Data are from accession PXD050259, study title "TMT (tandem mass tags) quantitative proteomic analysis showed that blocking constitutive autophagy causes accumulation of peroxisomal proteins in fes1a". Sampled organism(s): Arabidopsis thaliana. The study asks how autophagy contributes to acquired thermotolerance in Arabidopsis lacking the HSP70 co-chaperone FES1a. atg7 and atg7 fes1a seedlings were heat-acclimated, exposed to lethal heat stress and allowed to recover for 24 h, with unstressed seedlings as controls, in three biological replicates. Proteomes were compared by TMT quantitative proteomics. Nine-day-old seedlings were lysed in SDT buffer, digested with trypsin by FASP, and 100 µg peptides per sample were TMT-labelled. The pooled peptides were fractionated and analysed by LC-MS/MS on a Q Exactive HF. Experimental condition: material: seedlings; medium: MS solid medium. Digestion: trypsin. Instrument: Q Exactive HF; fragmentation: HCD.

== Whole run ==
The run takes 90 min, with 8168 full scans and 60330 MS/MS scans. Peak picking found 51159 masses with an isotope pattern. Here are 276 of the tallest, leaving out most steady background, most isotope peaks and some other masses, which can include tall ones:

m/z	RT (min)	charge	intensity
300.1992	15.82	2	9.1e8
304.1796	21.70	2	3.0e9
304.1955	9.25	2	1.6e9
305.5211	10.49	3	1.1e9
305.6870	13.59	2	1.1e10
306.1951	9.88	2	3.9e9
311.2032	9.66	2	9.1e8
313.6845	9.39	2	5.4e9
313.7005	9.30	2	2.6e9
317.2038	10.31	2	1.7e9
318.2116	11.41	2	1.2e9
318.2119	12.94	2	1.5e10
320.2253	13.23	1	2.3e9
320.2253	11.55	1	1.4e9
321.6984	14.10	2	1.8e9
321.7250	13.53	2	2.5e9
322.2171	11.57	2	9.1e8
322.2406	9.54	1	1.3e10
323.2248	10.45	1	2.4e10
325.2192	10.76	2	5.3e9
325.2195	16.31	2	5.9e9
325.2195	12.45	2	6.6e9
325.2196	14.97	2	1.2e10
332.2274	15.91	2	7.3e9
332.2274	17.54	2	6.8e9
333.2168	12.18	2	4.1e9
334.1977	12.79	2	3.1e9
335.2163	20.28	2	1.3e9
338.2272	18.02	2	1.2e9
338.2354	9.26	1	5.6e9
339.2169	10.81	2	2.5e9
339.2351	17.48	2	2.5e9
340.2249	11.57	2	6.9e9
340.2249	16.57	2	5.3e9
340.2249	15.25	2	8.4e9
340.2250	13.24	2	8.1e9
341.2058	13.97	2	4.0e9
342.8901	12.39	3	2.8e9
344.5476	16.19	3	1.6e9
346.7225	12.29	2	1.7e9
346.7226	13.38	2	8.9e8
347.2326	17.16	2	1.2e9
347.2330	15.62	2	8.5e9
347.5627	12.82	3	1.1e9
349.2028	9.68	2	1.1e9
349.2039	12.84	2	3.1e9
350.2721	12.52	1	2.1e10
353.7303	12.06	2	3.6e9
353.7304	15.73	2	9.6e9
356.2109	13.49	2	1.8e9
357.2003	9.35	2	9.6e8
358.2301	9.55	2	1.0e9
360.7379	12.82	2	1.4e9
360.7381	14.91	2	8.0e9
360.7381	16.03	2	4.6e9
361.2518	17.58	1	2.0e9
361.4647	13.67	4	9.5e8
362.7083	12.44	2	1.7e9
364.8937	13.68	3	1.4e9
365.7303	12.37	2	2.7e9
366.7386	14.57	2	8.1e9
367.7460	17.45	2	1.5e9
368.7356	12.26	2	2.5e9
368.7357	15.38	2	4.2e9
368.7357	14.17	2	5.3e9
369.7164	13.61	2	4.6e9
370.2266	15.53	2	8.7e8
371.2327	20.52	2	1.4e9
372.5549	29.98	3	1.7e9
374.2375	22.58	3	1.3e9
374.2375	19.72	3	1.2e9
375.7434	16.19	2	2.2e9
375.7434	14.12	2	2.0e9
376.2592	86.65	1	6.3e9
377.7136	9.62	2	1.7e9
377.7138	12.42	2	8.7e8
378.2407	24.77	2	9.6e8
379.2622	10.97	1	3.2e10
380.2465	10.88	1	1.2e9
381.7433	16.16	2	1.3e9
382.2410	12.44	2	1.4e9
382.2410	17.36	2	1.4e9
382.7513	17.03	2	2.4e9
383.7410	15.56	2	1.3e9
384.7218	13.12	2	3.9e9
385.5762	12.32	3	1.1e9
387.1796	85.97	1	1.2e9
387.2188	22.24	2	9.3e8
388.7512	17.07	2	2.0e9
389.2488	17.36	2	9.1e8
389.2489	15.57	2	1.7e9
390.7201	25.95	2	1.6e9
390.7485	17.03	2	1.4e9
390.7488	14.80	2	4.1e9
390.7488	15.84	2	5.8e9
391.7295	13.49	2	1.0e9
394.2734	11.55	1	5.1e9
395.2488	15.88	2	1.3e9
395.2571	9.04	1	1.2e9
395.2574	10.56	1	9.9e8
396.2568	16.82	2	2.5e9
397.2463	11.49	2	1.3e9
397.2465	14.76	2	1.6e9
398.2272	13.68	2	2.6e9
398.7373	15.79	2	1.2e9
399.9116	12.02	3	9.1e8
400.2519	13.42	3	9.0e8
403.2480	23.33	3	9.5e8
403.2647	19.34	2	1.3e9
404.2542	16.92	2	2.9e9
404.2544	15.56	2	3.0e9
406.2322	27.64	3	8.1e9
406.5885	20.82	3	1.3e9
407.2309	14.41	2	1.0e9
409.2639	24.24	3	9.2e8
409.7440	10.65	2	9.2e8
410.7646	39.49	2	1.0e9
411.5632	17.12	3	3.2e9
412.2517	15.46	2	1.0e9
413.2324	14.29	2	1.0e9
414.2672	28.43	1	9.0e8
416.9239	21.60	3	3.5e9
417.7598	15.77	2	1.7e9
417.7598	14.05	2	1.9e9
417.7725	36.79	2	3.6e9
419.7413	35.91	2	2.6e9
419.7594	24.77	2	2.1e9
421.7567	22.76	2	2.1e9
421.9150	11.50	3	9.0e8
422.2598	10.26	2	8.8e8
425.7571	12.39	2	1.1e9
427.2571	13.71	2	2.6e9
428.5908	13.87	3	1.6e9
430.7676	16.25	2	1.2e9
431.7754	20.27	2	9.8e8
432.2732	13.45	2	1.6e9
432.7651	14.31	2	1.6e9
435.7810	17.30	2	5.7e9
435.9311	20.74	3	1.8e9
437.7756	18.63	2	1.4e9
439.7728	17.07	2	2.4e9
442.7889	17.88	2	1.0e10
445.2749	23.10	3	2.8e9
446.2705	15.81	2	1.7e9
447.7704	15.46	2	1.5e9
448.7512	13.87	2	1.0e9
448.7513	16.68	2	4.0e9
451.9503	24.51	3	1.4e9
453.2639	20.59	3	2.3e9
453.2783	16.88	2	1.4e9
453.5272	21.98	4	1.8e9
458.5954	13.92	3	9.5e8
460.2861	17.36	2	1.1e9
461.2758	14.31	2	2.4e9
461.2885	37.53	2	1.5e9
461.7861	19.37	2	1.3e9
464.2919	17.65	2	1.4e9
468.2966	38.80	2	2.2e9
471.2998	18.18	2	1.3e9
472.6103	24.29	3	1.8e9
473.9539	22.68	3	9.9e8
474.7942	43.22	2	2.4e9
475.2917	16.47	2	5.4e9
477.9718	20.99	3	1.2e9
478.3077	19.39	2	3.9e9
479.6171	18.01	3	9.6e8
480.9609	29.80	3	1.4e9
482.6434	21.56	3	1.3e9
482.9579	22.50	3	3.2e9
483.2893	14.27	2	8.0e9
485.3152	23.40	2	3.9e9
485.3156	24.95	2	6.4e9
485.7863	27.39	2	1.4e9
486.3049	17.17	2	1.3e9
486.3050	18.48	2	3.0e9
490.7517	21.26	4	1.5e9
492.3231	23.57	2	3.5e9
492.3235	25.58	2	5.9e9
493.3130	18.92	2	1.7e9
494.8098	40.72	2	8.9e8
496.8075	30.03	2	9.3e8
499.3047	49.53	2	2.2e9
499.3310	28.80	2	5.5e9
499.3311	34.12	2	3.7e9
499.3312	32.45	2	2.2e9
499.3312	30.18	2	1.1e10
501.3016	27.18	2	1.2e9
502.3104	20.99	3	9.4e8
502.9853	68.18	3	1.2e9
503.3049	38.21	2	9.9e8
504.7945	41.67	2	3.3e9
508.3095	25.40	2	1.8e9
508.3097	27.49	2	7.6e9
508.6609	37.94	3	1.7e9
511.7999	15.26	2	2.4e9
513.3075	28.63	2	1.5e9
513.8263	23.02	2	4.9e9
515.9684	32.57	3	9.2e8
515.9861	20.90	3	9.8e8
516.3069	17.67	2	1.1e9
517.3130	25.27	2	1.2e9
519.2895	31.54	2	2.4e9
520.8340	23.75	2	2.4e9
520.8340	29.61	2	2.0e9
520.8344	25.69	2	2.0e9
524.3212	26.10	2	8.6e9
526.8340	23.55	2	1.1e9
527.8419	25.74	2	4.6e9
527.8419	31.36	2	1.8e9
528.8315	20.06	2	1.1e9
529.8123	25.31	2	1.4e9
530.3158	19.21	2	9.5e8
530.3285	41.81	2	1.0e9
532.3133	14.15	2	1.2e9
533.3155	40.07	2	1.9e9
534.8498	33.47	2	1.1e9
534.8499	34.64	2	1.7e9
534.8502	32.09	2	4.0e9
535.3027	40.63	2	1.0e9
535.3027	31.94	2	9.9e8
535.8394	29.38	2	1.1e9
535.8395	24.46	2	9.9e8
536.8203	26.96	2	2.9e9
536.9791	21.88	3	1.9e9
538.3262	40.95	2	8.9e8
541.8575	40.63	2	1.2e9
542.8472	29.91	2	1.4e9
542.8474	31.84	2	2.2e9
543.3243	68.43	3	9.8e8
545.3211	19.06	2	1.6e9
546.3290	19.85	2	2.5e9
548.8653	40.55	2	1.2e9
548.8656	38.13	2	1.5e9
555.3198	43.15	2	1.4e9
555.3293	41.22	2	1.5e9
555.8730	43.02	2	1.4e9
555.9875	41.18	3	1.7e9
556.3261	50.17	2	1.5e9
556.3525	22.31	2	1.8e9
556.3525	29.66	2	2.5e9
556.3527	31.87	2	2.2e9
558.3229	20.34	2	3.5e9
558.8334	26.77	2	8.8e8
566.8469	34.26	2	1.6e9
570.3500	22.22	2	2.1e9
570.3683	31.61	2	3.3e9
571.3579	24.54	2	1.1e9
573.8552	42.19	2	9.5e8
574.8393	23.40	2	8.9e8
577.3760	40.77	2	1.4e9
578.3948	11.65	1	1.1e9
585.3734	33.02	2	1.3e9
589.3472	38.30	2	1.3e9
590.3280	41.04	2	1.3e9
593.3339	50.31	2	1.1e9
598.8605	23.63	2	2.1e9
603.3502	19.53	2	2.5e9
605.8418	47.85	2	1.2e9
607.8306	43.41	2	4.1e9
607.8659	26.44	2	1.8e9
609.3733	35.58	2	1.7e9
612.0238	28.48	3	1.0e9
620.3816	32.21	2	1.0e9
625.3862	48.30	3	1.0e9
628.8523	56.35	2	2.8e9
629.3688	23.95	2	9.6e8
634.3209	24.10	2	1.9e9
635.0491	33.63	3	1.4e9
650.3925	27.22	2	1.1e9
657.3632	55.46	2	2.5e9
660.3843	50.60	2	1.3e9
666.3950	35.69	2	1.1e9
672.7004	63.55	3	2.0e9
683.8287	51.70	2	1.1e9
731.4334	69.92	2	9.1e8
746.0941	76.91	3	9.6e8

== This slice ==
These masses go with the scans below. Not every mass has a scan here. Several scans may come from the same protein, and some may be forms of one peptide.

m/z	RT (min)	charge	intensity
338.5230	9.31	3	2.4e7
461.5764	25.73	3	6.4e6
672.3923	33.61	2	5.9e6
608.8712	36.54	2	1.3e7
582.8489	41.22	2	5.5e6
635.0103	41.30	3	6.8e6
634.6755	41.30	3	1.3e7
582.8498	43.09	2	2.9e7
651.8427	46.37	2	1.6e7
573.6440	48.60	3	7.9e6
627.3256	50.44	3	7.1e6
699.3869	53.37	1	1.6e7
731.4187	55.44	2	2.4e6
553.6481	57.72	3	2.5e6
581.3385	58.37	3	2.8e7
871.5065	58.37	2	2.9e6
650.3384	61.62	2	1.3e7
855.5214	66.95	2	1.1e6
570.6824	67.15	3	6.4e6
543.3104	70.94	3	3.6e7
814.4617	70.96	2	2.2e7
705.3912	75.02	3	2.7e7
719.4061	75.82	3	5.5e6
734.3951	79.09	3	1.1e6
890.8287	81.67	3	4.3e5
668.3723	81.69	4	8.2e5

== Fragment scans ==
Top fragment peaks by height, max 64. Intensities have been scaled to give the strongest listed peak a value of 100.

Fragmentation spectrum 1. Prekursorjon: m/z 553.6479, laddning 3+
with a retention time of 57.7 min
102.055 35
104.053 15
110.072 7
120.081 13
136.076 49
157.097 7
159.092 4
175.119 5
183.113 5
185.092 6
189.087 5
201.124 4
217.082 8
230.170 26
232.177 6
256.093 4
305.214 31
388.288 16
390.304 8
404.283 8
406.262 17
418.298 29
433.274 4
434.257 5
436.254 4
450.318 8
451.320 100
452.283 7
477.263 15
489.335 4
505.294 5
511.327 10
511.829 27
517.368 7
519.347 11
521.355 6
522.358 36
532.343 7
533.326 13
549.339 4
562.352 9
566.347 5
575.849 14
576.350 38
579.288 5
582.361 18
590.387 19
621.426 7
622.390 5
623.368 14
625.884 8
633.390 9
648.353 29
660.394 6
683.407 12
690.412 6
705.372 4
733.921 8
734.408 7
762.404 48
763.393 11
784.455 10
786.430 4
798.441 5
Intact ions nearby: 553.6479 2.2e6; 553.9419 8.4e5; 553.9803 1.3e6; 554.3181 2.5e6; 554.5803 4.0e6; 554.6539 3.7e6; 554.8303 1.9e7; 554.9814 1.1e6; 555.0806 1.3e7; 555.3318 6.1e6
Peak annotations:
| m/z | ion |
|---|---|
| 451.320 | y1 +K(+304.21) |
| 582.361 | y2 +M |
| 683.407 | y3 +T |
| 784.455 | y4 +T |
| 418.298 | b1 +(+304.21)-I |
| 533.326 | b2 +D |
| 648.353 | b3 +D |
| 390.304 | a1 |
| 104.053 | immonium M |
| 305.214 | cleaved tag |
What it could be:
* (+304.21)-IDDNITTMK(+304.21): 99%

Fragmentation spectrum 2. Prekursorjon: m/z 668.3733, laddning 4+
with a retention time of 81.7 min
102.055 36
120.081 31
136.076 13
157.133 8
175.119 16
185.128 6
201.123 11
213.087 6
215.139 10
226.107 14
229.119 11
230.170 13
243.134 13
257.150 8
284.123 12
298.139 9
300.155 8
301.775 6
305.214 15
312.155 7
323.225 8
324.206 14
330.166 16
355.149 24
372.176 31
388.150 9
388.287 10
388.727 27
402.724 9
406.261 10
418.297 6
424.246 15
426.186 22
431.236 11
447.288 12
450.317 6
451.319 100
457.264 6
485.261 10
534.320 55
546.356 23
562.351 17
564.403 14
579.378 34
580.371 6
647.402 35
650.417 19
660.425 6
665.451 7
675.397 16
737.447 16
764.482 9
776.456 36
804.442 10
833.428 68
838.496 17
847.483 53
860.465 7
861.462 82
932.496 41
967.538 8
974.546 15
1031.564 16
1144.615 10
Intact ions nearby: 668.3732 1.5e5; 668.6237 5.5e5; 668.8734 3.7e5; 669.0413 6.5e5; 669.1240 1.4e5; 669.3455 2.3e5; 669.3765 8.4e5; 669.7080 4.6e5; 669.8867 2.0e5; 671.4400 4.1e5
Peak annotations:
| m/z | ion |
|---|---|
| 451.319 | y1 +K(+304.21) |
| 579.378 | y2 +Q |
| 650.417 | y3 +A |
| 737.447 | y4 +S |
| 838.496 | y5 +T |
| 967.538 | y6 +E |
| 406.261 | b1 +(+304.21)-T |
| 534.320 | b2 +Q |
| 647.402 | b3 +L |
| 847.483 | b5 +EA |
| 562.351 | y2-NH3 |
| 1144.615 | b8-H2O |
| 300.155 | internal-ALD |
| 312.155 | internal-ITD-H2O |
| 330.166 | internal-ITD |
| 102.055 | immonium E |
| 305.214 | cleaved tag |
What it could be:
* (+304.21)-TQLEALDSVITDLETSAQK(+304.21): 99%

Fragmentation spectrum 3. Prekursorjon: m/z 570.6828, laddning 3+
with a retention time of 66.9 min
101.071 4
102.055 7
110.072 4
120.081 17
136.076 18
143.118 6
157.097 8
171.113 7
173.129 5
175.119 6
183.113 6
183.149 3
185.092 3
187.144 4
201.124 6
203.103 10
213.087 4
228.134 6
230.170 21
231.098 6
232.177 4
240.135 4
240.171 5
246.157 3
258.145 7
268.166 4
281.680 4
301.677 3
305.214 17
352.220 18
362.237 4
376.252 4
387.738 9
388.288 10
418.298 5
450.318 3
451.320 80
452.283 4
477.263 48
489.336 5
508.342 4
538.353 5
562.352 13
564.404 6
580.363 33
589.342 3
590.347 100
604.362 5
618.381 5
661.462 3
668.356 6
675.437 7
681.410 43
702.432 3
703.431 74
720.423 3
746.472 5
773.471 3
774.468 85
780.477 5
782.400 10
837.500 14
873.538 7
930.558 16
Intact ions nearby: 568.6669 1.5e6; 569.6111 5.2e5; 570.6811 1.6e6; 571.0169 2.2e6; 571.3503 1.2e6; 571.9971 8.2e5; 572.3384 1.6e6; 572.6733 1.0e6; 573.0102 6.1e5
Peak annotations:
| m/z | ion |
|---|---|
| 451.320 | y1 +K(+304.21) |
| 580.363 | y2 +E |
| 681.410 | y3 +T |
| 780.477 | y4 +V |
| 837.500 | y5 +G |
| 362.237 | b1 +(+304.21)-G |
| 477.263 | b2 +D |
| 590.347 | b3 +I |
| 703.431 | b4 +L |
| 774.468 | b5 +A |
| 873.538 | b6 +V |
| 930.558 | b7 +G |
| 281.680 | y2-H2O 2+ |
| 562.352 | a3 |
| 675.437 | a4 |
| 746.472 | a5 |
| 143.118 | internal-AV-CO |
| 157.097 | internal-VG |
| 171.113 | internal-AV |
| 173.129 | internal-VT-CO |
| 183.113 | internal-VT-H2O |
| 201.124 | internal-VT |
| 203.103 | internal-TE-CO |
| 213.087 | internal-TE-H2O |
| 228.134 | internal-AVG |
| 231.098 | internal-TE |
| 240.135 | internal-GVT-H2O |
| 258.145 | internal-GVT |
| 102.055 | immonium E |
| 305.214 | cleaved tag |
What it could be:
* (+304.21)-GDILAVGVTEK(+304.21): 99%

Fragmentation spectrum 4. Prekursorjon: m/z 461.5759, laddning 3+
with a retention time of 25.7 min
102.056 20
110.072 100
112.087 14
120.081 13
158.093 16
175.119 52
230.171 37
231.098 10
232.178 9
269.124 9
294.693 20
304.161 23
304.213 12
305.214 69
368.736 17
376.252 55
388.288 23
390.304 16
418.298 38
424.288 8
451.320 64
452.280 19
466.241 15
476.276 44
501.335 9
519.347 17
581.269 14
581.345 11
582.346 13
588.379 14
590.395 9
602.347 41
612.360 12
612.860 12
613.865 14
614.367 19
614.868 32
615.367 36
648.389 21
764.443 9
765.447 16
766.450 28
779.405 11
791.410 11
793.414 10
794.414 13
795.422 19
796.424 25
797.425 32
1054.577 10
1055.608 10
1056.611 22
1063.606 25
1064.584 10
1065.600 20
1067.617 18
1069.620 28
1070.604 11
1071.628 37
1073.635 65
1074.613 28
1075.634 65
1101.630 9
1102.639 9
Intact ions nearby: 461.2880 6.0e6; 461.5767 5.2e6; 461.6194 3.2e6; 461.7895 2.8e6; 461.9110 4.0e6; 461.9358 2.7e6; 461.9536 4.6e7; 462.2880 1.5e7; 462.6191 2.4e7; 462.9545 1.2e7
Peak annotations:
| m/z | ion |
|---|---|
| 175.119 | y1 +R |
| 466.241 | y3 +QY |
| 581.269 | y4 +D |
| 452.280 | b1 +(+304.21)-F |
| 158.093 | y1-NH3 |
| 424.288 | a1 |
| 110.072 | immonium H |
| 112.087 | immonium R-NH3 |
| 120.081 | immonium F |
| 305.214 | cleaved tag |
What it could be:
* (+304.21)-FVNHDQYR: 98%

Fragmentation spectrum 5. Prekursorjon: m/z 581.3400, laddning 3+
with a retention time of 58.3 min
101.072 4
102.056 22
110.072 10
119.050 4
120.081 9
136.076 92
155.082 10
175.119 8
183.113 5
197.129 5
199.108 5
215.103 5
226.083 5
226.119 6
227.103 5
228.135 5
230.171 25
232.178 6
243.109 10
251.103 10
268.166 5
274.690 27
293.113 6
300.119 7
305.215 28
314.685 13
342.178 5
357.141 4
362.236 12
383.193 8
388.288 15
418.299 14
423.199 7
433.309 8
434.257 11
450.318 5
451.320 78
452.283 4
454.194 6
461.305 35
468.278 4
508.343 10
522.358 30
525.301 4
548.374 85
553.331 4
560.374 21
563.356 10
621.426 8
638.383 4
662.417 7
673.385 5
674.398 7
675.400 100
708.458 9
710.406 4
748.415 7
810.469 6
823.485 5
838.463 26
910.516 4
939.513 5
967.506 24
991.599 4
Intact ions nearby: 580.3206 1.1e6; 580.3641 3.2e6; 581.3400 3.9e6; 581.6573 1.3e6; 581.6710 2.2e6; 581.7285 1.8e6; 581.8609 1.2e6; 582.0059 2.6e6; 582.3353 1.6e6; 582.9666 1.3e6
Peak annotations:
| m/z | ion |
|---|---|
| 451.320 | y1 +K(+304.21) |
| 548.374 | y2 +P |
| 274.690 | y2 2+ |
| 662.417 | y3 +N |
| 362.236 | b1 +(+304.21)-G |
| 461.305 | b2 +V |
| 560.374 | b3 +V |
| 675.400 | b4 +D |
| 838.463 | b5 +Y |
| 967.506 | b6 +E |
| 525.301 | y6-H2O 2+ |
| 433.309 | a2 |
| 810.469 | a5 |
| 939.513 | a6 |
| 215.103 | internal-VD |
| 228.135 | internal-LN |
| 293.113 | internal-YE |
| 102.056 | immonium E |
| 136.076 | immonium Y |
| 305.215 | cleaved tag |
What it could be:
* (+304.21)-GVVDYELNPK(+304.21): 99%

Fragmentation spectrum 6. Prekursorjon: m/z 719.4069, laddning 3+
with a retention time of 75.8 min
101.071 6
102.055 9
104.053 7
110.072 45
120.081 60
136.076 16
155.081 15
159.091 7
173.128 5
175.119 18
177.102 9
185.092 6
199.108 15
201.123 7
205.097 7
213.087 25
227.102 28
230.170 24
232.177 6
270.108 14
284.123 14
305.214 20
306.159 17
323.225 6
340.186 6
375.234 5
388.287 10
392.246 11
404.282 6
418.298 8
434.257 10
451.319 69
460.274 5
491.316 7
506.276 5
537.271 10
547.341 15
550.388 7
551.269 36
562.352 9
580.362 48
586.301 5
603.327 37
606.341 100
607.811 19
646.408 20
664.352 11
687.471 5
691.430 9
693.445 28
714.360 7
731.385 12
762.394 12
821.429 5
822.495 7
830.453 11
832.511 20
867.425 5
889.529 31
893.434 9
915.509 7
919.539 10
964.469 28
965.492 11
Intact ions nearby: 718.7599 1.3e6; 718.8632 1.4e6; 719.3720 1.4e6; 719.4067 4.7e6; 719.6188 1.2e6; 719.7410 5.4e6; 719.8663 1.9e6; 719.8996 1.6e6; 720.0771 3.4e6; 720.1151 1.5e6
Peak annotations:
| m/z | ion |
|---|---|
| 451.319 | y1 +K(+304.21) |
| 580.362 | y2 +E |
| 693.445 | y3 +L |
| 822.495 | y4 +E |
| 919.539 | y5 +P |
| 460.274 | y5 2+ |
| 392.246 | b1 +(+304.21)-S |
| 491.316 | b2 +V |
| 606.341 | b3 +D |
| 832.511 | b5 +II |
| 889.529 | b6 +G |
| 562.352 | y2-H2O |
| 284.123 | internal-GPE |
| 340.186 | internal-PEL |
| 102.055 | immonium E |
| 120.081 | immonium F |
| 305.214 | cleaved tag |
What it could be:
* (+304.21)-SVDIIGFGSGPELEK(+304.21): 99%

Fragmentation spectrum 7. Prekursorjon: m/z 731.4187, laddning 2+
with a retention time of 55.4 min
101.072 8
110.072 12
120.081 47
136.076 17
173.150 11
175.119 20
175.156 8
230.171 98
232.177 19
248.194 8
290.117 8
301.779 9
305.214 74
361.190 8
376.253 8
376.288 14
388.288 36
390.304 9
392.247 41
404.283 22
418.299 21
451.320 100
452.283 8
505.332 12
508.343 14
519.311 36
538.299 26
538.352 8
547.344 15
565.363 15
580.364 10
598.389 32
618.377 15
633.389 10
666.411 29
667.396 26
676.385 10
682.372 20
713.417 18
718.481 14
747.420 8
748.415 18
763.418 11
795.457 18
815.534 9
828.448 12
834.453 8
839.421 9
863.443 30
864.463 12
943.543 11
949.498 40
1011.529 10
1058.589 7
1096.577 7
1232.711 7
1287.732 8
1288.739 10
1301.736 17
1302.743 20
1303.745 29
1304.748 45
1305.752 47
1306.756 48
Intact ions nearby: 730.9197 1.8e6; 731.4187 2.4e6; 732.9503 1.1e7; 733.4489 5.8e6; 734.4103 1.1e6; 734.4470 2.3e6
Peak annotations:
| m/z | ion |
|---|---|
| 451.320 | y1 +K(+304.21) |
| 580.364 | y2 +E |
| 667.396 | y3 +S |
| 943.543 | y5 +YL |
| 404.283 | b1 +(+304.21)-V |
| 519.311 | b2 +D |
| 682.372 | b3 +Y |
| 795.457 | b4 +L |
| 1011.529 | b6 +SE |
| 376.288 | a1 |
| 136.076 | immonium Y |
| 305.214 | cleaved tag |
What it could be:
* (+304.21)-VDYLSEK(+304.21): 65%
* (+304.21)-VDYISEK(+304.21): 25%
I/L variants: identical fragment masses.

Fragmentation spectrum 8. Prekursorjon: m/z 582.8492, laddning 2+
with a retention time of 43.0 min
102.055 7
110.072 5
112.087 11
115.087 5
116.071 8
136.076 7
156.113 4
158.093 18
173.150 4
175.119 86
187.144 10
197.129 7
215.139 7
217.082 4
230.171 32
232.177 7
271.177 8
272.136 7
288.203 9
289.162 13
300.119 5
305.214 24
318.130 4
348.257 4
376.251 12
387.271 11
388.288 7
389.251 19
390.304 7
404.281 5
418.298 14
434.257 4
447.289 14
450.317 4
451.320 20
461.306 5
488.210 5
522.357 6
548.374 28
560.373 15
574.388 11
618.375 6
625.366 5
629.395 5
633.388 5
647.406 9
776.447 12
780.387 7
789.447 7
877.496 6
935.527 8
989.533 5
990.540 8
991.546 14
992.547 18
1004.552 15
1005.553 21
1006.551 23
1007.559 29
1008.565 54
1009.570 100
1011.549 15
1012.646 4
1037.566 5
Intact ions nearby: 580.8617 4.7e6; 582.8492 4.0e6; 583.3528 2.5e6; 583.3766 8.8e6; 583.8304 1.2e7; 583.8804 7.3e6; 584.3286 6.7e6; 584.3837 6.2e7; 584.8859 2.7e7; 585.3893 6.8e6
Peak annotations:
| m/z | ion |
|---|---|
| 175.119 | y1 +R |
| 288.203 | y2 +L |
| 389.251 | y3 +T |
| 789.447 | y7 |
| 376.251 | b1 +(+304.21)-A |
| 447.289 | b2 +A |
| 560.373 | b3 +L |
| 647.406 | b4 +S |
| 776.447 | b5 +E |
| 877.496 | b6 +T |
| 158.093 | y1-NH3 |
| 271.177 | y2-NH3 |
| 629.395 | b4-H2O |
| 348.257 | a1 |
| 300.119 | internal-SET-H2O |
| 318.130 | internal-SET |
| 102.055 | immonium E |
| 112.087 | immonium R-NH3 |
| 305.214 | cleaved tag |
What it could be:
* (+304.21)-AALSETLR: 65%
* (+304.21)-AAISETLR: 35%
I/L variants: identical fragment masses.

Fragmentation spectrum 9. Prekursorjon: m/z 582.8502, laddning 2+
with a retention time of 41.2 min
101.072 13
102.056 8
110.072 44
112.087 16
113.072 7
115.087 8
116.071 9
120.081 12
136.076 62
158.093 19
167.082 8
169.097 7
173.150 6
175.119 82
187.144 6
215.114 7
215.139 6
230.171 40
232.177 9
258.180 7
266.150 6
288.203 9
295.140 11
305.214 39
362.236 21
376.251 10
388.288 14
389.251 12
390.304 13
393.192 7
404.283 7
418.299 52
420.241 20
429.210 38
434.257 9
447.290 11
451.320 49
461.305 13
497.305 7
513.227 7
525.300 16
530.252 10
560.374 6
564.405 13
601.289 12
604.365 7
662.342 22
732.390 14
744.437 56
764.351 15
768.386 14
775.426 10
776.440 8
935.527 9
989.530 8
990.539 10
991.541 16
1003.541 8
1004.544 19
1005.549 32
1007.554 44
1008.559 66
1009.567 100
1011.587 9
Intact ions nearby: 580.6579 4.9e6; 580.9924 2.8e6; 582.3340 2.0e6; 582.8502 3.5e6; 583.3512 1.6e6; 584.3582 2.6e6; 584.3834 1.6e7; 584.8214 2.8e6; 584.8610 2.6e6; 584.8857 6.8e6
Peak annotations:
| m/z | ion |
|---|---|
| 175.119 | y1 +R |
| 288.203 | y2 +L |
| 389.251 | y3 +T |
| 376.251 | b1 +(+304.21)-A |
| 447.290 | b2 +A |
| 560.374 | b3 +L |
| 158.093 | y1-NH3 |
| 102.056 | immonium E |
| 112.087 | immonium R-NH3 |
| 305.214 | cleaved tag |
What it could be:
* (+304.21)-AALSETLR: 55%
* (+304.21)-AAISETLR: 30%
I/L variants: identical fragment masses.

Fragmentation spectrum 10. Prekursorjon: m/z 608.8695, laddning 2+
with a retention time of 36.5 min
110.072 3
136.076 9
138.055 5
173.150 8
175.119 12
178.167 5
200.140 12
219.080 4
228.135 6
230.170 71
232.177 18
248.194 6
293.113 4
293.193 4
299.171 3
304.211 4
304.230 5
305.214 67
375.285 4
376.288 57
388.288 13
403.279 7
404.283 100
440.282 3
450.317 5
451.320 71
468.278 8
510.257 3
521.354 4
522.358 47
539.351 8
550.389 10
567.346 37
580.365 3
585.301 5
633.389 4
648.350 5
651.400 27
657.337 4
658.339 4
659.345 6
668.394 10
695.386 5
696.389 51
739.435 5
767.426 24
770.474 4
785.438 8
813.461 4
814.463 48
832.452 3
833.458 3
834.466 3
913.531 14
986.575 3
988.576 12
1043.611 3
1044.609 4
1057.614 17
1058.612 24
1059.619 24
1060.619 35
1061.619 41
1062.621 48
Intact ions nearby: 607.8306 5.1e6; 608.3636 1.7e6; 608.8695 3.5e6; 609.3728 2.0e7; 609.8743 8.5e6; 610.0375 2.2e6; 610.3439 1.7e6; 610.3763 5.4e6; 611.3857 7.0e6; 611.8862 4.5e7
Peak annotations: none made
What it could be: unknown

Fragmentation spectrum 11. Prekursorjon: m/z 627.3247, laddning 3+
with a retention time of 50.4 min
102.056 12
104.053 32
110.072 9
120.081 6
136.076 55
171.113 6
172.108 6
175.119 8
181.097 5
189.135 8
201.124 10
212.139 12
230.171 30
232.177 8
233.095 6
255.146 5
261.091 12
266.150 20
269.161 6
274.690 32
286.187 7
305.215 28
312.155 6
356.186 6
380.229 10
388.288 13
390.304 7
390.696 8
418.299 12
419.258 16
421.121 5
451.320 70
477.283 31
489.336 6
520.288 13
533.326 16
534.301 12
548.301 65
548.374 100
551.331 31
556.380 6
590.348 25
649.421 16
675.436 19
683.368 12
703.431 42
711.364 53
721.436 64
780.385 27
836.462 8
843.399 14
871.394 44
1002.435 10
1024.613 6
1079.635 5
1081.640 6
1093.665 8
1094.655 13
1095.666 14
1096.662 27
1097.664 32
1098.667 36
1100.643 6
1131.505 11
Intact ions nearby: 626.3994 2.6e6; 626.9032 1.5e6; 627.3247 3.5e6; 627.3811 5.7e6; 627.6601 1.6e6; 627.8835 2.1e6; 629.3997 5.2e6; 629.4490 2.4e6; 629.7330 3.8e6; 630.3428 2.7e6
Peak annotations: none made
What it could be: unknown

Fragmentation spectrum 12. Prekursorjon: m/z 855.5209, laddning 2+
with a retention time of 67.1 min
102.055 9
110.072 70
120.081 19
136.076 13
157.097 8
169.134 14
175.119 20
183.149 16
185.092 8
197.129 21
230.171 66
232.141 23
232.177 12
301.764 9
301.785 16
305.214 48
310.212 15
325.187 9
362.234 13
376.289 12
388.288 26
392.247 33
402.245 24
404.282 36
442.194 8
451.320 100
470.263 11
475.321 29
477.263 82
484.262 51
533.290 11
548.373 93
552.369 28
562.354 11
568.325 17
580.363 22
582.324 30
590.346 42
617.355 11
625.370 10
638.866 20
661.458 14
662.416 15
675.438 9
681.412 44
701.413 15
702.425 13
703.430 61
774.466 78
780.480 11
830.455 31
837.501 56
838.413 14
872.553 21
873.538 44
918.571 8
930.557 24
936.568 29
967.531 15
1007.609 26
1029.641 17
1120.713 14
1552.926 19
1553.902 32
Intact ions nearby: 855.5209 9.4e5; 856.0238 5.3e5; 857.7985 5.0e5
Same neutral mass as scan 3, at another charge and at about the same time. Shared peaks include that scan's b5, b6, b7, y1, y2, y3, y4 and y5.
Peak annotations:
| m/z | ion |
|---|---|
| 451.320 | y1 +K(+304.21) |
| 580.363 | y2 +E |
| 681.412 | y3 +T |
| 780.480 | y4 +V |
| 837.501 | y5 +G |
| 936.568 | y6 +V |
| 1007.609 | y7 +A |
| 362.234 | b1 +(+304.21)-G |
| 477.263 | b2 +D |
| 590.346 | b3 +I |
| 703.430 | b4 +L |
| 774.466 | b5 +A |
| 873.538 | b6 +V |
| 930.557 | b7 +G |
| 562.354 | a3 |
| 675.438 | a4 |
| 102.055 | immonium E |
| 305.214 | cleaved tag |
What it could be:
* (+304.21)-GDILAVGVTEK(+304.21): 99%

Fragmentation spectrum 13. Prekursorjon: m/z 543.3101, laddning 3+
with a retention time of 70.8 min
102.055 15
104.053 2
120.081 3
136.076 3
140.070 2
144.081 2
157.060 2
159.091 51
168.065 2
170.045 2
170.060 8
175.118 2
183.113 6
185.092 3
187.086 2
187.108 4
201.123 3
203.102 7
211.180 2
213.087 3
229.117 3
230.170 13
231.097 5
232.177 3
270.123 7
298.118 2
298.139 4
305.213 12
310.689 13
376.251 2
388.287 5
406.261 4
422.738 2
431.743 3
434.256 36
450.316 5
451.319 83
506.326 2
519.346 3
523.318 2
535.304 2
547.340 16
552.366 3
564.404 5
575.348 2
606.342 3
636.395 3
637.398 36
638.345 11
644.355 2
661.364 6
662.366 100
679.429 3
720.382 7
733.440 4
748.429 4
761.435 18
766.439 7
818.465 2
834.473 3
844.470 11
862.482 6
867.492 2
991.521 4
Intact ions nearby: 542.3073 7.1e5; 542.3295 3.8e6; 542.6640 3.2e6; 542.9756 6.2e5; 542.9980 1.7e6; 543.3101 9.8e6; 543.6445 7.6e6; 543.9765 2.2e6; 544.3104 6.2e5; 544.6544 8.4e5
Peak annotations:
| m/z | ion |
|---|---|
| 451.319 | y1 +K(+304.21) |
| 637.398 | y2 +W |
| 766.439 | y3 +E |
| 867.492 | y4 +T |
| 434.256 | b1 +(+304.21)-E |
| 547.340 | b2 +I |
| 662.366 | b3 +D |
| 761.435 | b4 +V |
| 862.482 | b5 +T |
| 991.521 | b6 +E |
| 310.689 | y2-NH3 2+ |
| 748.429 | y3-H2O |
| 644.355 | b3-H2O |
| 844.470 | b5-H2O |
| 406.261 | a1 |
| 519.346 | a2 |
| 733.440 | a4 |
| 183.113 | internal-VT-H2O |
| 201.123 | internal-VT |
| 203.102 | internal-TE-CO |
| 213.087 | internal-TE-H2O |
| 229.117 | internal-ID |
| 231.097 | internal-TE |
| 102.055 | immonium E |
| 159.091 | immonium W |
| 305.213 | cleaved tag |
What it could be:
* (+304.21)-EIDVTEWK(+304.21): 99%

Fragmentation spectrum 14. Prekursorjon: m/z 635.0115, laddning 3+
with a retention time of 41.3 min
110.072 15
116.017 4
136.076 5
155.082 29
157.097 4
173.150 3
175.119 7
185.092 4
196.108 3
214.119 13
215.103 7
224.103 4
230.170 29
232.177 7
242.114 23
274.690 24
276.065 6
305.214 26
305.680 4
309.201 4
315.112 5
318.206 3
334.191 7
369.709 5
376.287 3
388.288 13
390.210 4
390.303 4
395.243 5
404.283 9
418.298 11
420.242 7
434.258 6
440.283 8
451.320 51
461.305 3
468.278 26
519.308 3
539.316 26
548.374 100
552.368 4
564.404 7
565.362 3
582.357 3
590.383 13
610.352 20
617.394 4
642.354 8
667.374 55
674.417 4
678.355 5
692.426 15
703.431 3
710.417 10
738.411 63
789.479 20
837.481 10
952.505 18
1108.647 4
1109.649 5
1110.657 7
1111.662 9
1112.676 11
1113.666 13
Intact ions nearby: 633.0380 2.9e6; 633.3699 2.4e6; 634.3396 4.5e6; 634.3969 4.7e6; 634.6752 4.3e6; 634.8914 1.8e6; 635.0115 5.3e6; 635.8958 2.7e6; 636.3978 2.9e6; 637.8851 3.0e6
Peak annotations:
| m/z | ion |
|---|---|
| 451.320 | y1 +K(+304.21) |
| 548.374 | y2 +P |
| 274.690 | y2 2+ |
| 318.206 | y3 2+ +S |
| 692.426 | y4 +G |
| 789.479 | y5 +P |
| 395.243 | y5 2+ |
| 468.278 | b1 +(+304.21)-Y |
| 539.316 | b2 +A |
| 610.352 | b3 +A |
| 667.374 | b4 +G |
| 738.411 | b5 +A |
| 837.481 | b6 +V |
| 952.505 | b7 +D |
| 617.394 | y3-H2O |
| 309.201 | y3-H2O 2+ |
| 674.417 | y4-H2O |
| 440.283 | a1 |
| 582.357 | a3 |
| 710.417 | a5 |
| 155.082 | internal-PG |
| 157.097 | internal-SP-CO |
| 185.092 | internal-SP |
| 215.103 | internal-VD |
| 224.103 | internal-PGS-H2O |
| 242.114 | internal-PGS |
| 276.065 | internal-DC(+57.02) |
| 315.112 | internal-C(+57.02)PG |
| 136.076 | immonium Y |
| 305.214 | cleaved tag |
What it could be:
* (+304.21)-YAAGAVDC(+57.02)PGSPK(+304.21) with an M+2 precursor: 99%

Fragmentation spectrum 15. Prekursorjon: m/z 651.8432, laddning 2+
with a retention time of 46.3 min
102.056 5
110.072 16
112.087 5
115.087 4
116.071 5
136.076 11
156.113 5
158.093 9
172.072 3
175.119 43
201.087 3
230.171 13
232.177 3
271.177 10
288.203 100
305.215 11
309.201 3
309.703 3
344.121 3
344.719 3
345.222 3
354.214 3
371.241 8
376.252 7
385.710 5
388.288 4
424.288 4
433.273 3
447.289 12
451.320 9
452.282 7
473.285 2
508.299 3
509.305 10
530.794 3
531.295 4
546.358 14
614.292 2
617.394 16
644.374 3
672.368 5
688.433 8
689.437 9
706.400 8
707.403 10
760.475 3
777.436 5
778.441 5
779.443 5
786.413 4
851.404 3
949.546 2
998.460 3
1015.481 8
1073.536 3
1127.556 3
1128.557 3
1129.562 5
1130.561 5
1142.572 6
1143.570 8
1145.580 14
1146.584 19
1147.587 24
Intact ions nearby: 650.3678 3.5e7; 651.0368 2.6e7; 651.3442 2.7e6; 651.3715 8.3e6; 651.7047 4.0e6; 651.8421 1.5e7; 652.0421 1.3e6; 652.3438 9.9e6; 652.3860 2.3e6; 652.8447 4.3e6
Peak annotations:
| m/z | ion |
|---|---|
| 175.119 | y1 +R |
| 288.203 | y2 +I |
| 851.404 | y7 |
| 452.282 | b1 +(+304.21)-F |
| 509.305 | b2 +G |
| 672.368 | b3 +Y |
| 786.413 | b4 +N |
| 1015.481 | b6 +ND |
| 1128.557 | b7 +I |
| 158.093 | y1-NH3 |
| 271.177 | y2-NH3 |
| 614.292 | y5-NH3 |
| 998.460 | b6-NH3 |
| 424.288 | a1 |
| 644.374 | a3 |
| 344.121 | internal-NND |
| 112.087 | immonium R-NH3 |
| 136.076 | immonium Y |
| 305.215 | cleaved tag |
| 1129.562 | b7 isotope |
| 1130.561 | b7 2nd isotope |
What it could be:
* (+304.21)-FGYNNDIR: 85%
* (+304.21)-FGYNNDLR: 10%
I/L variants: identical fragment masses.
Apparently also in the isolation window: (+304.21)-AAVAAAENGLAPTHPVR (3+), giving y3 371.241, b2 447.289, y4 508.299, b3 546.358, b4 617.394, b5 688.433, y6 706.400, y7 777.436

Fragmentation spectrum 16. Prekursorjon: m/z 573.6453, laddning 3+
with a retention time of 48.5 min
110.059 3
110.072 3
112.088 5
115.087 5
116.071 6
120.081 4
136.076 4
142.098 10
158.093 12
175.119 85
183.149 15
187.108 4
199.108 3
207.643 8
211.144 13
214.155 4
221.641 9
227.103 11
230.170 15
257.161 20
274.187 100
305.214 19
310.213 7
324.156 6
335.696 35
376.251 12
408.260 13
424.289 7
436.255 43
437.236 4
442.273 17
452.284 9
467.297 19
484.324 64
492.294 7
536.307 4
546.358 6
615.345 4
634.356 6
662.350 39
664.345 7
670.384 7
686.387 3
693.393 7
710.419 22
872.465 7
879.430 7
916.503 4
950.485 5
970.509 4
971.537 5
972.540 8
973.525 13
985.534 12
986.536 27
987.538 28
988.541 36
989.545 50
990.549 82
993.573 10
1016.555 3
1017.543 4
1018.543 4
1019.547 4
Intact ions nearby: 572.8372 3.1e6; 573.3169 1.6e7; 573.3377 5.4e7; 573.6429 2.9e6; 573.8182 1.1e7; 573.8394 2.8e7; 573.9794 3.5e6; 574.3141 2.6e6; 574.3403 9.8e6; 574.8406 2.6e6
Peak annotations:
| m/z | ion |
|---|---|
| 175.119 | y1 +R |
| 492.294 | y4 +VAF |
| 664.345 | y6 +GD |
| 879.430 | y9 +GGT |
| 442.273 | b1 +(+304.21)-H |
| 221.641 | b1 2+ |
| 670.384 | b3 +LD |
| 335.696 | b3 2+ |
| 158.093 | y1-NH3 |
| 110.072 | immonium H |
| 112.088 | immonium R-NH3 |
| 120.081 | immonium F |
| 305.214 | cleaved tag |
What it could be:
* (+304.21)-HLDVAGGTGDVAFR: 99%

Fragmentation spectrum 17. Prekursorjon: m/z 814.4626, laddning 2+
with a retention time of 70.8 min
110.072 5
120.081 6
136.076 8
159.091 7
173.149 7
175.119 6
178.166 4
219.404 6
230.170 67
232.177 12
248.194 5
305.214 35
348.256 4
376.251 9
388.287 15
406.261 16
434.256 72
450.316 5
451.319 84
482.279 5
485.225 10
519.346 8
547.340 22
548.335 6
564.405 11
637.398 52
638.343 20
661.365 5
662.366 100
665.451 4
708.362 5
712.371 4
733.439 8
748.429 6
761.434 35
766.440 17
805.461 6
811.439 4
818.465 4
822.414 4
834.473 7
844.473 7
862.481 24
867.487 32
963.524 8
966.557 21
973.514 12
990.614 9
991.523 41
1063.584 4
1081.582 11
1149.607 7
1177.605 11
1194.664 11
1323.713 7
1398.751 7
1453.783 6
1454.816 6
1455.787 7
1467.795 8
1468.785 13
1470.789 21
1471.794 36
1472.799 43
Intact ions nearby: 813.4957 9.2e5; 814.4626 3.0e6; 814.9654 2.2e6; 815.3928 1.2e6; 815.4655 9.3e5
Same neutral mass as scan 13, at another charge and at about the same time. Recurring here: that scan's b3, b4, b5, b6, y1, y2, y3 and y4.
Peak annotations:
| m/z | ion |
|---|---|
| 451.319 | y1 +K(+304.21) |
| 637.398 | y2 +W |
| 766.440 | y3 +E |
| 867.487 | y4 +T |
| 966.557 | y5 +V |
| 1081.582 | y6 +D |
| 1194.664 | y7 +I |
| 434.256 | b1 +(+304.21)-E |
| 547.340 | b2 +I |
| 662.366 | b3 +D |
| 761.434 | b4 +V |
| 862.481 | b5 +T |
| 991.523 | b6 +E |
| 1177.605 | b7 +W |
| 748.429 | y3-H2O |
| 844.473 | b5-H2O |
| 973.514 | b6-H2O |
| 406.261 | a1 |
| 519.346 | a2 |
| 733.439 | a4 |
| 963.524 | a6 |
| 1149.607 | a7 |
| 805.461 | p-H2O 2+ |
| 159.091 | immonium W |
| 305.214 | cleaved tag |
What it could be:
* (+304.21)-EIDVTEWK(+304.21): 99%

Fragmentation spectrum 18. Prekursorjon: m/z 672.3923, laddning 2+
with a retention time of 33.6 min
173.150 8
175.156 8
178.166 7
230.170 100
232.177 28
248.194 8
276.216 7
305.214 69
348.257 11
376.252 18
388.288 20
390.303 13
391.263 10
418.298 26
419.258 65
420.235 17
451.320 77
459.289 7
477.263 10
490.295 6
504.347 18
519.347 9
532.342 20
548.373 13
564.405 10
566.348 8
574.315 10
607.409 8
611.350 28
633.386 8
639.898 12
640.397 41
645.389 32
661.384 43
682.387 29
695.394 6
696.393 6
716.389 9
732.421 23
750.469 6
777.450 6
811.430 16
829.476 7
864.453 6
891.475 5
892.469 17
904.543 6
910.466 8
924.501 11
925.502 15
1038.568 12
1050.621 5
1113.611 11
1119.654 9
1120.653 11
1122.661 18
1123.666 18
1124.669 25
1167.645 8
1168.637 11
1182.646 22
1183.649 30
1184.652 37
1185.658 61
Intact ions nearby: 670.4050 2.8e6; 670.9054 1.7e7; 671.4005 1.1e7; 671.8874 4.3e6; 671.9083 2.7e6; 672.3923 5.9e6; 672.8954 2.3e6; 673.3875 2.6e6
Peak annotations:
| m/z | ion |
|---|---|
| 451.320 | y1 +K(+304.21) |
| 564.405 | y2 +L |
| 750.469 | y4 +GE |
| 376.252 | b1 +(+304.21)-A |
| 904.543 | y6-CH4SO |
| 459.289 | b2-CH4SO |
| 716.389 | b5-CH4SO |
| 829.476 | b6-CH4SO |
| 348.257 | a1 |
| 640.397 | p-CH4SO 2+ |
| 305.214 | cleaved tag |
What it could be:
* (+304.21)-AM(+15.99)AGELK(+304.21): 50%

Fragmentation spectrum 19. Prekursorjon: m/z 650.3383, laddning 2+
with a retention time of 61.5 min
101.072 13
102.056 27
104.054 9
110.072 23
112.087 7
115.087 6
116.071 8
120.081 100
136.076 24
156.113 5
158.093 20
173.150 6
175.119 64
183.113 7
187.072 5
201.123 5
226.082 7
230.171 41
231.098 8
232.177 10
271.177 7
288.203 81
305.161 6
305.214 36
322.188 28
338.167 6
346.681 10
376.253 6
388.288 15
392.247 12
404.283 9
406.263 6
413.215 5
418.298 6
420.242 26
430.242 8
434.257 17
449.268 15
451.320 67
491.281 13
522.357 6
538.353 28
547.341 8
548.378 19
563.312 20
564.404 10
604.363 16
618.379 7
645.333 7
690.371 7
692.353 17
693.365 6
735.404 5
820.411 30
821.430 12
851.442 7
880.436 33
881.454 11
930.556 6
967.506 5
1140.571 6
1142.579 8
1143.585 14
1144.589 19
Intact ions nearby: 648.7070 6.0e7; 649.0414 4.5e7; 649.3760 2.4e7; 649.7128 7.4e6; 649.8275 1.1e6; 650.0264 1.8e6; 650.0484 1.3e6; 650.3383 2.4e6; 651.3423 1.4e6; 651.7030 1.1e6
Peak annotations:
| m/z | ion |
|---|---|
| 175.119 | y1 +R |
| 322.188 | y2 +F |
| 880.436 | y7 |
| 420.242 | b1 +(+304.21)-D |
| 491.281 | b2 +A |
| 604.363 | b3 +I |
| 735.404 | b4 +M |
| 158.093 | y1-NH3 |
| 305.161 | y2-NH3 |
| 392.247 | a1 |
| 102.056 | immonium E |
| 104.054 | immonium M |
| 112.087 | immonium R-NH3 |
| 120.081 | immonium F |
| 305.214 | cleaved tag |
What it could be:
* (+304.21)-DAIMNEFR: 99%

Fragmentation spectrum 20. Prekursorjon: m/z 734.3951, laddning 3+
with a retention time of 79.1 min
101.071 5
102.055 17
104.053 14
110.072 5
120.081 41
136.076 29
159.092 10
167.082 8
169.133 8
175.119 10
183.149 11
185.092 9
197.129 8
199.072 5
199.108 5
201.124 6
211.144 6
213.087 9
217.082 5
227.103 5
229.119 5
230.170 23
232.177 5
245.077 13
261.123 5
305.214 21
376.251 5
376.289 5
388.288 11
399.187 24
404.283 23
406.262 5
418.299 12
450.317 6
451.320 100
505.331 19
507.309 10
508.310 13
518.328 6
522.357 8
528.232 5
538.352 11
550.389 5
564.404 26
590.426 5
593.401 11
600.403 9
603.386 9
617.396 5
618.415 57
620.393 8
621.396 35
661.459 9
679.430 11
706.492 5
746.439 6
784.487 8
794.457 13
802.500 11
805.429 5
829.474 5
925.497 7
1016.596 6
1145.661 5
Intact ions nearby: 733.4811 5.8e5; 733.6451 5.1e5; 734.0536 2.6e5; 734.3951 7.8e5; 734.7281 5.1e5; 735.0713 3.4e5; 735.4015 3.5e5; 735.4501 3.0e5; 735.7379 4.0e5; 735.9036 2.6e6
Peak annotations:
| m/z | ion |
|---|---|
| 451.320 | y1 +K(+304.21) |
| 564.404 | y2 +L |
| 679.430 | y3 +D |
| 794.457 | y4 +D |
| 925.497 | y5 +M |
| 404.283 | b1 +(+304.21)-V |
| 505.331 | b2 +T |
| 618.415 | b3 +L |
| 802.500 | b5 +PS |
| 1016.596 | b7 +VD |
| 600.403 | b3-H2O |
| 784.487 | b5-H2O |
| 376.289 | a1 |
| 399.187 | internal-PSVD |
| 528.232 | internal-PSVDE |
| 102.055 | immonium E |
| 104.053 | immonium M |
| 305.214 | cleaved tag |
What it could be:
* (+304.21)-VTLPSVDEMMDDLK(+304.21): 99%

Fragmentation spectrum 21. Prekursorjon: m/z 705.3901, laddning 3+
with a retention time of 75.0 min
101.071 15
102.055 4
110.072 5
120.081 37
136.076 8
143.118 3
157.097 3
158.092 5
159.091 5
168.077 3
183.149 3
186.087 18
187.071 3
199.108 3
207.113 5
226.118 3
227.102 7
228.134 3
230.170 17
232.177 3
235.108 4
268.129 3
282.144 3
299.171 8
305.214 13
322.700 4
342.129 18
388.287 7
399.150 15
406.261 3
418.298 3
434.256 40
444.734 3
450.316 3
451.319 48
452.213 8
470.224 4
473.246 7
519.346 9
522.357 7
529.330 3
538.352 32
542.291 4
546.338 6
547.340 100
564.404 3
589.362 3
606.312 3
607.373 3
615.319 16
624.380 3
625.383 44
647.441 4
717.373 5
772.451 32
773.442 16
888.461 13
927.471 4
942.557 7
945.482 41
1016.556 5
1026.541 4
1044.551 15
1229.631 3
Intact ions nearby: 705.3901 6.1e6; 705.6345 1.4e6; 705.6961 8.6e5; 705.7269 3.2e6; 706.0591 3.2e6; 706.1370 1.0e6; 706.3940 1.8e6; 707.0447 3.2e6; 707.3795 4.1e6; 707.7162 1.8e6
Peak annotations:
| m/z | ion |
|---|---|
| 451.319 | y1 +K(+304.21) |
| 538.352 | y2 +S |
| 625.383 | y3 +S |
| 772.451 | y4 +F |
| 942.557 | y6 +GL |
| 434.256 | b1 +(+304.21)-E |
| 547.340 | b2 +I |
| 773.442 | b4 +PE |
| 888.461 | b5 +D |
| 945.482 | b6 +G |
| 1044.551 | b7 +V |
| 1229.631 | b9 +QG |
| 607.373 | y3-H2O |
| 529.330 | b2-H2O |
| 927.471 | b6-H2O |
| 1026.541 | b7-H2O |
| 406.261 | a1 |
| 519.346 | a2 |
| 1016.556 | a7 |
| 157.097 | internal-GV |
| 158.092 | internal-QG-CO |
| 186.087 | internal-QG |
| 199.108 | internal-PE-CO |
| 207.113 | internal-FS-CO |
| 227.102 | internal-PE |
| 228.134 | internal-VQ |
| 235.108 | internal-FS |
| 299.171 | internal-QGL |
| 342.129 | internal-PED |
| 399.150 | internal-PEDG |
| 101.071 | immonium Q |
| 102.055 | immonium E |
| 120.081 | immonium F |
| 305.214 | cleaved tag |
What it could be:
* (+304.21)-EIPEDGVQGLFSSK(+304.21): 99%

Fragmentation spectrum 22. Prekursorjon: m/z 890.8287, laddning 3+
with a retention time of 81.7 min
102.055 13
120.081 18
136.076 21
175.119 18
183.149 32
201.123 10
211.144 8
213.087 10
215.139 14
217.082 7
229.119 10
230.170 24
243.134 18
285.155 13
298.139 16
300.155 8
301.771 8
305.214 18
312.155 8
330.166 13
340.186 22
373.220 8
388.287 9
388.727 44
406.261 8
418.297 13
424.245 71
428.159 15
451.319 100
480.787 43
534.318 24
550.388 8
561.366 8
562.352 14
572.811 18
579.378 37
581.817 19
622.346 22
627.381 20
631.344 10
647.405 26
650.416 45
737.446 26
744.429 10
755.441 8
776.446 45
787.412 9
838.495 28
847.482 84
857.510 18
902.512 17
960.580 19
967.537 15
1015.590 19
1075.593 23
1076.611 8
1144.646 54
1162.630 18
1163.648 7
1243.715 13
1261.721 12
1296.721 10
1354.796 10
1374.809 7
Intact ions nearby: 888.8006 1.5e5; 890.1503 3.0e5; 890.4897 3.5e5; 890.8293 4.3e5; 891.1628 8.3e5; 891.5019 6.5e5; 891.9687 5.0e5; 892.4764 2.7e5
Same neutral mass as scan 2, in a different charge state and at about the same time. Recurring here: that scan's b3, b5, y1, y2, y3, y4, y5 and y6.
Peak annotations:
| m/z | ion |
|---|---|
| 451.319 | y1 +K(+304.21) |
| 579.378 | y2 +Q |
| 650.416 | y3 +A |
| 737.446 | y4 +S |
| 838.495 | y5 +T |
| 967.537 | y6 +E |
| 406.261 | b1 +(+304.21)-T |
| 534.318 | b2 +Q |
| 647.405 | b3 +L |
| 776.446 | b4 +E |
| 847.482 | b5 +A |
| 1075.593 | b7 +LD |
| 1162.630 | b8 +S |
| 561.366 | y2-H2O |
| 562.352 | y2-NH3 |
| 201.123 | internal-LD-CO |
| 215.139 | internal-IT |
| 217.082 | internal-TD |
| 229.119 | internal-LD |
| 243.134 | internal-LE |
| 300.155 | internal-ALD |
| 312.155 | internal-ITD-H2O |
| 330.166 | internal-ITD |
| 102.055 | immonium E |
| 305.214 | cleaved tag |
What it could be:
* (+304.21)-TQLEALDSVITDLETSAQK(+304.21): 99%

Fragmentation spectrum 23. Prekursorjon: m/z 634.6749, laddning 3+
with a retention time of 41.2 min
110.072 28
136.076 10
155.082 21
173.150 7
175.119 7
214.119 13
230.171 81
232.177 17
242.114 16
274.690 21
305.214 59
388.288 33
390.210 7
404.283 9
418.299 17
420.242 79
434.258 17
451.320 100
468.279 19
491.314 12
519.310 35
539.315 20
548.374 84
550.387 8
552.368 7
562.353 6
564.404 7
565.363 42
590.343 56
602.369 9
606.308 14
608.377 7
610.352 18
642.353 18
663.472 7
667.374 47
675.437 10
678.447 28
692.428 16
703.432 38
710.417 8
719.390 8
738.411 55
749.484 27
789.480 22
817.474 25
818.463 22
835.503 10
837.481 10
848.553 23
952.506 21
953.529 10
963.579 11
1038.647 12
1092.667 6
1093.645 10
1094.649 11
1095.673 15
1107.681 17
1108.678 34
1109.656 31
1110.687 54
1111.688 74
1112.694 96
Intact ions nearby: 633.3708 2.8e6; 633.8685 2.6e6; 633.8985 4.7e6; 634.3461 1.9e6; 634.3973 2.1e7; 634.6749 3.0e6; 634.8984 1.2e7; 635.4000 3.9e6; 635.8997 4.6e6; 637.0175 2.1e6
Peak annotations:
| m/z | ion |
|---|---|
| 451.320 | y1 +K(+304.21) |
| 548.374 | y2 +P |
| 274.690 | y2 2+ |
| 692.428 | y4 +GS |
| 789.480 | y5 +P |
| 468.279 | b1 +(+304.21)-Y |
| 539.315 | b2 +A |
| 610.352 | b3 +A |
| 667.374 | b4 +G |
| 738.411 | b5 +A |
| 837.481 | b6 +V |
| 952.506 | b7 +D |
| 710.417 | a5 |
| 242.114 | internal-PGS |
| 136.076 | immonium Y |
| 305.214 | cleaved tag |
What it could be:
* (+304.21)-YAAGAVDC(+57.02)PGSPK(+304.21) with an M+1 precursor: 99%

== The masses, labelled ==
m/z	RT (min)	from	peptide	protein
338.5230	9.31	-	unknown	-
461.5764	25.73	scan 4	(+304.21)-FVNHDQYR	CYP86A2
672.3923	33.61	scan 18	(+304.21)-AM(+15.99)AGELK(+304.21) (only a guess)	UMP-CMP kinase (A0A7G2F3I3), if the peptide is right
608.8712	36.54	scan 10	unknown	-
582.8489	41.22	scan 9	(+304.21)-AALSETLR (I or L uncertain)	CYP86A2 (or a close relative)
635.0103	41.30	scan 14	(+304.21)-YAAGAVDC(+57.02)PGSPK(+304.21) with an M+2 precursor	MIRO1
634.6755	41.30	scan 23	(+304.21)-YAAGAVDC(+57.02)PGSPK(+304.21) with an M+1 precursor	MIRO1
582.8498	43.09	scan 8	(+304.21)-AALSETLR (I or L uncertain)	CYP86A2 (or a close relative)
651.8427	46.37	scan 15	(+304.21)-FGYNNDIR	MIRO1
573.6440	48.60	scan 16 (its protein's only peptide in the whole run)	(+304.21)-HLDVAGGTGDVAFR	COQ5 (rests on one peptide)
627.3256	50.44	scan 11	unknown	-
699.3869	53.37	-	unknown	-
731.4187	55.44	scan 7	(+304.21)-VDYLSEK(+304.21) (I or L uncertain)	EIF4A3
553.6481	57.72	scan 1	(+304.21)-IDDNITTMK(+304.21)	UMP-CMP kinase (A0A7G2F3I3)
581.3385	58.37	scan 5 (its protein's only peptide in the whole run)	(+304.21)-GVVDYELNPK(+304.21)	hypothetical protein (A0A178UWP9) (rests on one peptide)
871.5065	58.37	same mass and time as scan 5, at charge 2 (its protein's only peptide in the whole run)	(+304.21)-GVVDYELNPK(+304.21)	hypothetical protein (A0A178UWP9) (rests on one peptide)
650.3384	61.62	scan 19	(+304.21)-DAIMNEFR	EIF4A3
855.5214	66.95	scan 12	(+304.21)-GDILAVGVTEK(+304.21)	LAP2 (or a close relative)
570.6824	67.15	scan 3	(+304.21)-GDILAVGVTEK(+304.21)	LAP2 (or a close relative)
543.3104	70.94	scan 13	(+304.21)-EIDVTEWK(+304.21)	LAP2 (or a close relative)
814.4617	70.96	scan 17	(+304.21)-EIDVTEWK(+304.21)	LAP2 (or a close relative)
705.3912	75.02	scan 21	(+304.21)-EIPEDGVQGLFSSK(+304.21)	MIRO1
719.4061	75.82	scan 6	(+304.21)-SVDIIGFGSGPELEK(+304.21)	LAP2
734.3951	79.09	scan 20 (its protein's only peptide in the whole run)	(+304.21)-VTLPSVDEMMDDLK(+304.21)	FMOGS-OX4 (rests on one peptide)
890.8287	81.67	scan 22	(+304.21)-TQLEALDSVITDLETSAQK(+304.21)	UMP-CMP kinase (A0A7G2F3I3)
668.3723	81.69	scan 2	(+304.21)-TQLEALDSVITDLETSAQK(+304.21)	UMP-CMP kinase (A0A7G2F3I3)

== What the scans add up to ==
- Scans 1, 2 and 22: 2 peptides of UMP-CMP kinase (AT9943_LOCUS16620, A0A7G2F3I3). These scans cover residues 181-189 and 278-296 of its 902 residues. Scan 18 may belong here too.
- Scans 3, 6, 12, 13 and 17: 3 peptides of Leucine aminopeptidase 2, chloroplastic (LAP2, Q944P7). These scans cover residues 85-103 and 239-253 of its 583 residues. 2 of the peptides could also come from a close relative.
- Scans 4, 8 and 9: 2 peptides of Cytochrome P450 86A2 (CYP86A2, O23066). These scans cover residues 370-377 and 441-448 of its 553 residues. 1 of the peptides could also come from a close relative.
- Scans 7 and 19: 2 peptides of Eukaryotic initiation factor 4A-III homolog (EIF4A3, Q94A52). These scans cover residues 287-293 and 314-321 of its 408 residues.
- Scans 14, 15, 21 and 23: 3 peptides of Mitochondrial Rho GTPase 1 (MIRO1, Q8RXF8). These scans cover residues 4-16, 288-295 and 484-497 of its 648 residues.